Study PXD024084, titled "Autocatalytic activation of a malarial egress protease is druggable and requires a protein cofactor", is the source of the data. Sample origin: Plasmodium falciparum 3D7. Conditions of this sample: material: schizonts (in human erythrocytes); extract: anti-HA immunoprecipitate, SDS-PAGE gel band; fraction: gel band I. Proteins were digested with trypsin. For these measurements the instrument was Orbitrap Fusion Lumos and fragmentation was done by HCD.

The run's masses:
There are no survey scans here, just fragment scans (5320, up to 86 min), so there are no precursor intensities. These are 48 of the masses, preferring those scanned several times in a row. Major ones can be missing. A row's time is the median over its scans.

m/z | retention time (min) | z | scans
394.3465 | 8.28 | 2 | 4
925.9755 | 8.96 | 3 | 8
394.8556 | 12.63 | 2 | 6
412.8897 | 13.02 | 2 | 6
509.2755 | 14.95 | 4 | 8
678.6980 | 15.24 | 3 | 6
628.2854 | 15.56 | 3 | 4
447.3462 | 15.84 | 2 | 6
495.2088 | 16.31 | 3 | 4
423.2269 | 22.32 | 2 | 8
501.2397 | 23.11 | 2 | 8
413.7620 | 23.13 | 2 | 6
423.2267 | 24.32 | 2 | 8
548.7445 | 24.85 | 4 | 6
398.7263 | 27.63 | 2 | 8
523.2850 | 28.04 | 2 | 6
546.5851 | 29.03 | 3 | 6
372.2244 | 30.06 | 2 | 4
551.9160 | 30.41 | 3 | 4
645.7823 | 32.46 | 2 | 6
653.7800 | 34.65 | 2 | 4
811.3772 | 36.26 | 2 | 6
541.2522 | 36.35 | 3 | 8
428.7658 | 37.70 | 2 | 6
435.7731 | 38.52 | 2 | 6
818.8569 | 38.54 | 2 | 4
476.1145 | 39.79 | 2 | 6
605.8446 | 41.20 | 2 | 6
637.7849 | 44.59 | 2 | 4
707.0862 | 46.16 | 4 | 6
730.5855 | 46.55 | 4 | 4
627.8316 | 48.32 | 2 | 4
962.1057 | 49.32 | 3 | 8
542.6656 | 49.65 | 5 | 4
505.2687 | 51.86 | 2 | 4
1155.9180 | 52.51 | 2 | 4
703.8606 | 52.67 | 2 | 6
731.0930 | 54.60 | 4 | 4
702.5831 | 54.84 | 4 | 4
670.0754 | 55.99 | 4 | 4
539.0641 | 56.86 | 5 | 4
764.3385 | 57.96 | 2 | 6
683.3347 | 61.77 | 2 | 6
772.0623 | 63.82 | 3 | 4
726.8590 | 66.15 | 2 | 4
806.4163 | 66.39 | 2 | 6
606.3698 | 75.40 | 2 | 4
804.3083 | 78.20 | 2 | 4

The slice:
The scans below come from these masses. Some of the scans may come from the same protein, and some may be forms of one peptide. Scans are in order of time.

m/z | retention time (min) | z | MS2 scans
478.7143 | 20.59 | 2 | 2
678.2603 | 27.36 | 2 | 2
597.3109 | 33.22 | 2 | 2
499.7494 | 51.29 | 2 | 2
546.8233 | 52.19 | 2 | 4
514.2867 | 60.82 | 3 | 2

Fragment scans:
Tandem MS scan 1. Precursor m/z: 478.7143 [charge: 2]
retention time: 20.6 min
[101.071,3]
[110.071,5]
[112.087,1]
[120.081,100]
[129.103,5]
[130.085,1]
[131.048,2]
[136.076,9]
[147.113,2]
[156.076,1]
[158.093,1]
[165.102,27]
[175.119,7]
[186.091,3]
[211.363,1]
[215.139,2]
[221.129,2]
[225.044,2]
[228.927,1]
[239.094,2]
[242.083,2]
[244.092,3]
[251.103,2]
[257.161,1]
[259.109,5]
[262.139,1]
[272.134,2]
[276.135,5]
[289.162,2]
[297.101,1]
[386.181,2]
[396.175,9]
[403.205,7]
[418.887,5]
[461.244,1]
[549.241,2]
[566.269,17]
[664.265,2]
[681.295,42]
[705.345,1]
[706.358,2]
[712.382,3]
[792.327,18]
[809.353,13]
First choice: FQDYNNR
Probability correct: 99%
Alternatives: none found
Matched peaks: imm Q at 101.071, imm R-NH3 at 112.087, imm F at 120.081, imm Y at 136.076, y1-NH3 at 158.093, y1 at 175.119, int(QD) at 244.092, b2-NH3 at 259.109, y2-NH3 at 272.134, b2 at 276.135, y2 at 289.162, y3-NH3 at 386.181, y6-H2O++ at 396.175, y3 at 403.205, y4-NH3 at 549.241, y4 at 566.269, y5-NH3 at 664.265, y5 at 681.295, y6-NH3 at 792.327, y6 at 809.353

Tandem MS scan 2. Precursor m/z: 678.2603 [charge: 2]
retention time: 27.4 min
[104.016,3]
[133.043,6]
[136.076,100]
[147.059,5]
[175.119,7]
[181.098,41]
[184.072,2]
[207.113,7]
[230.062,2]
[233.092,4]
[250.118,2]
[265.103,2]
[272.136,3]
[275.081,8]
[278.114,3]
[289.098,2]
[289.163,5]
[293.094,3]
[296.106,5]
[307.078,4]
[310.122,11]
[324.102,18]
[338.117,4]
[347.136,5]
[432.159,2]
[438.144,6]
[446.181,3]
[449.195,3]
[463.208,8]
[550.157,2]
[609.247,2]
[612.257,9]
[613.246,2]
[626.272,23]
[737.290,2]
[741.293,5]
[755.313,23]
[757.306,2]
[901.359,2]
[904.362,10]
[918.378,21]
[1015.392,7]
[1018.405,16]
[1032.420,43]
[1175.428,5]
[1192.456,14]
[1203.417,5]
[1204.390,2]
First choice: YC(cam)NYEYC(pam)NR
Probability correct: 90%
Alternatives: none found
Matched peaks: imm C(cam) at 133.043, imm Y at 136.076, y1 at 175.119, int(NY-CO) at 250.118, y2-NH3 at 272.136, int(C(cam)N) at 275.081, int(NY) at 278.114, int(C(pam)N) at 289.098, y2 at 289.163, a2 at 296.106, int(YC(pam)-CO) at 310.122, b2 at 324.102, int(YC(pam)) at 338.117, b3 at 438.144, y3-NH3 at 446.181, y3 at 463.208, y4-NH3 at 609.247, y4 at 626.272, y5 at 755.313, y6-NH3 at 901.359, y6 at 918.378, y7-NH3 at 1015.392, y7 at 1032.420, y8-NH3 at 1175.428, y8 at 1192.456

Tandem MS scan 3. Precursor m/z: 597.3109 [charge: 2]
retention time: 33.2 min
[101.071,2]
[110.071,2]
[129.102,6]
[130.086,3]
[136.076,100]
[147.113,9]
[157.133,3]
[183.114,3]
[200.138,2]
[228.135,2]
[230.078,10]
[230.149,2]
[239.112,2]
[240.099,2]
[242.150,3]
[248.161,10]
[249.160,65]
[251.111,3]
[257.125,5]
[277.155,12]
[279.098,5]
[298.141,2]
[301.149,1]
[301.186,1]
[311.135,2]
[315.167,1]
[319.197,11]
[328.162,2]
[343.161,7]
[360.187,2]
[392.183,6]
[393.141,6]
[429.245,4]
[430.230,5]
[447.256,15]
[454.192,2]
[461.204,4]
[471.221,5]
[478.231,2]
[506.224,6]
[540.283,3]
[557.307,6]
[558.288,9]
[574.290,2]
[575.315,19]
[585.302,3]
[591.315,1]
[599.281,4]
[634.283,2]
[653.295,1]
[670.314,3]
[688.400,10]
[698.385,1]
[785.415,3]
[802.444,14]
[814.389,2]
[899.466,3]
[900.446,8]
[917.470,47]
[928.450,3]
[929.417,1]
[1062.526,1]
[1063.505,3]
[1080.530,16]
First choice: LYDNIQQATK
Probability correct: 99%
Alternatives: none found
Matched peaks: imm Q at 101.071, y1-H2O at 129.102, y1-NH3 at 130.086, imm Y at 136.076, y1 at 147.113, int(NI-CO) at 200.138, int(NI) at 228.135, int(DN) at 230.078, y2-H2O at 230.149, int(IQ) at 242.150, y2 at 248.161, a2 at 249.160, int(QQ) at 257.125, b2 at 277.155, int(YD) at 279.098, int(QAT) at 301.149, y3-H2O at 301.186, y3 at 319.197, int(QQA) at 328.162, int(DNI) at 343.161, b3 at 392.183, int(YDN) at 393.141, y4-H2O at 429.245, y4-NH3 at 430.230, y4 at 447.256, int(DNIQ) at 471.221, a4 at 478.231, b4 at 506.224, y5-H2O at 557.307, y5-NH3 at 558.288, y5 at 575.315, y6 at 688.400, y7-NH3 at 785.415, y7 at 802.444, y8-H2O at 899.466, y8-NH3 at 900.446, y8 at 917.470, b8-H2O at 928.450, y9-H2O at 1062.526, y9-NH3 at 1063.505, y9 at 1080.530

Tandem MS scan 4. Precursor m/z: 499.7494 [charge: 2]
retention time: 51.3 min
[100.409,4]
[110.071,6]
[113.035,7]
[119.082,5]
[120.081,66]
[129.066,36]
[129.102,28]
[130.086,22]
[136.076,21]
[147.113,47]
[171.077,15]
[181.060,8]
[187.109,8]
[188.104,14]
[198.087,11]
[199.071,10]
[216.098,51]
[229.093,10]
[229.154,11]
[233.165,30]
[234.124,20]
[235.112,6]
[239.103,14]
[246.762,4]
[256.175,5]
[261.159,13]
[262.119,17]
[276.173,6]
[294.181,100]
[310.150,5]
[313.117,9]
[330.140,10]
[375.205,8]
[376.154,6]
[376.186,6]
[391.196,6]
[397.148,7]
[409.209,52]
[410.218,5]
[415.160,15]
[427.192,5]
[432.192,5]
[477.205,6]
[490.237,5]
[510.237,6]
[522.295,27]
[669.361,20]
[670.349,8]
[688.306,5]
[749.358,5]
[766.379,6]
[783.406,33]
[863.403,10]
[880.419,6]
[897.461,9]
First choice: TNNFIDFK
Probability correct: 99%
Alternatives: none found
Matched peaks: imm F at 120.081, y1-H2O at 129.102, y1-NH3 at 130.086, y1 at 147.113, a2 at 188.104, b2-H2O at 198.087, b2-NH3 at 199.071, b2 at 216.098, int(NN) at 229.093, int(FI-CO) at 233.165, int(NF-CO) at 234.124, int(FI) at 261.159, int(NF) at 262.119, y2-H2O at 276.173, y2 at 294.181, b3-NH3 at 313.117, b3 at 330.140, int(NFI) at 375.205, int(FID) at 376.186, y3-H2O at 391.196, y3 at 409.209, b4 at 477.205, y4 at 522.295, y5 at 669.361, y6-NH3 at 766.379, y6 at 783.406, y7-NH3 at 880.419

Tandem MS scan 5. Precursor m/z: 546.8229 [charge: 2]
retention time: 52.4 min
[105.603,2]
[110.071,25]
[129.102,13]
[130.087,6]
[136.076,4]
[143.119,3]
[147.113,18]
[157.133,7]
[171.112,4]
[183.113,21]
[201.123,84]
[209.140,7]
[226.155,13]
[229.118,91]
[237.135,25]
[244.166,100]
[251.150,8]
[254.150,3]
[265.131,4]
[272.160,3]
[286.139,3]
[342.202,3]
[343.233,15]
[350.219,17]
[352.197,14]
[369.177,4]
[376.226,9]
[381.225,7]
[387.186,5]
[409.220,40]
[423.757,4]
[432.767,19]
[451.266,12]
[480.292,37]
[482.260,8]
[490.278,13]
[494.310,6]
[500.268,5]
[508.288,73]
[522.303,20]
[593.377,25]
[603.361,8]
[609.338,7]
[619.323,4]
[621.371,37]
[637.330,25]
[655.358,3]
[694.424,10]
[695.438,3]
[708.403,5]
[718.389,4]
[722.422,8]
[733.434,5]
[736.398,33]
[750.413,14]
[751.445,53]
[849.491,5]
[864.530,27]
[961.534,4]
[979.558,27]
First choice: LDLGTIHVPK
Probability correct: 99%
Alternatives: none found
Matched peaks: imm H at 110.071, y1-H2O at 129.102, y1-NH3 at 130.087, int(LG-CO) at 143.119, y1 at 147.113, int(LG) at 171.112, a2 at 201.123, int(HV-CO) at 209.140, y2-H2O at 226.155, b2 at 229.118, int(HV) at 237.135, y2 at 244.166, int(IH) at 251.150, int(LGT-H2O) at 254.150, int(LGT) at 272.160, int(DLG) at 286.139, b3 at 342.202, y3 at 343.233, int(IHV) at 350.219, int(TIH) at 352.197, y7++ at 376.226, int(DLGT) at 387.186, int(GTIH) at 409.220, y8++ at 432.767, int(TIHV) at 451.266, y4 at 480.292, b5-H2O at 482.260, y9++ at 490.278, b5 at 500.268, y5 at 593.377, y6 at 694.424, a7 at 722.422, y7-H2O at 733.434, b7 at 750.413, y7 at 751.445, y8 at 864.530, y9 at 979.558

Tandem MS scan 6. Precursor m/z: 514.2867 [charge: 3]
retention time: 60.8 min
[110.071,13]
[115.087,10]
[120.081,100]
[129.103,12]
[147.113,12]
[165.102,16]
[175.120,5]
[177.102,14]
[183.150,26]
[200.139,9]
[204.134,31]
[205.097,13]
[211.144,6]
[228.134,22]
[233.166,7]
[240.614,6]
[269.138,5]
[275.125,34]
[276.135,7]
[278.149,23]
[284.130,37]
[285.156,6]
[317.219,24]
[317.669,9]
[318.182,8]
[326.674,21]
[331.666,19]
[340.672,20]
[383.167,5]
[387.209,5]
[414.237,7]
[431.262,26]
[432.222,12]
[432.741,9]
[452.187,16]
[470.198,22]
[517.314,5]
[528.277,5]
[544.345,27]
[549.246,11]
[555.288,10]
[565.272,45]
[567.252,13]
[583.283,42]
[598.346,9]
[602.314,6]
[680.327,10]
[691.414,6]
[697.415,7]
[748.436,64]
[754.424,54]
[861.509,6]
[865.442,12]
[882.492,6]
First choice: GSTHSIPIGFLNLGK
Probability correct: 99%
Alternatives: none found
Matched peaks: imm H at 110.071, imm F at 120.081, y1-H2O at 129.103, y1 at 147.113, int(GF-CO) at 177.102, int(IP-CO) at 183.150, int(LN-CO) at 200.139, y2 at 204.134, int(GF) at 205.097, int(IP) at 211.144, int(LN) at 228.134, int(NLG) at 285.156, y3 at 317.219, int(IGF) at 318.182, b7-H2O++ at 331.666, b7++ at 340.672, b4 at 383.167, y4-NH3 at 414.237, y4 at 431.262, int(GFLN) at 432.222, b5-H2O at 452.187, b5 at 470.198, y5 at 544.345, a6 at 555.288, b6-H2O at 565.272, b6 at 583.283, y6 at 691.414, y7 at 748.436

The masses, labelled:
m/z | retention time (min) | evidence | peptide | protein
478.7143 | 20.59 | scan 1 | FQDYNNR | Uncharacterized protein (A0A5K1K8Z2)
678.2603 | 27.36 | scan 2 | YC(cam)NYEYC(pam)NR | SERA6
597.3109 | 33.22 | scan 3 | LYDNIQQATK | Ribosomal protein L1, putative (Q8ID26)
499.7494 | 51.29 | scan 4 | TNNFIDFK | Uncharacterized protein (A0A5K1K8Z2)
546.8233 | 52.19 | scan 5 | LDLGTIHVPK | SERA6
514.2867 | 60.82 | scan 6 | GSTHSIPIGFLNLGK | Ribosomal protein L1, putative (Q8ID26)

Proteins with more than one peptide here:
- Scans 1 and 4: 2 peptides of Uncharacterized protein (PF3D7_1348600, A0A5K1K8Z2). These scans cover residues 178-184 and 256-263 of its 371 residues.
- Scans 2 and 5: 2 peptides of Serine-repeat antigen protein 6 (SERA6, Q9TY96). These scans cover residues 614-622 and 870-879 of its 1031 residues.
- Scans 3 and 6: 2 peptides of Ribosomal protein L1, putative (PF3D7_1368400, Q8ID26). These scans cover residues 253-267 and 270-279 of its 320 residues.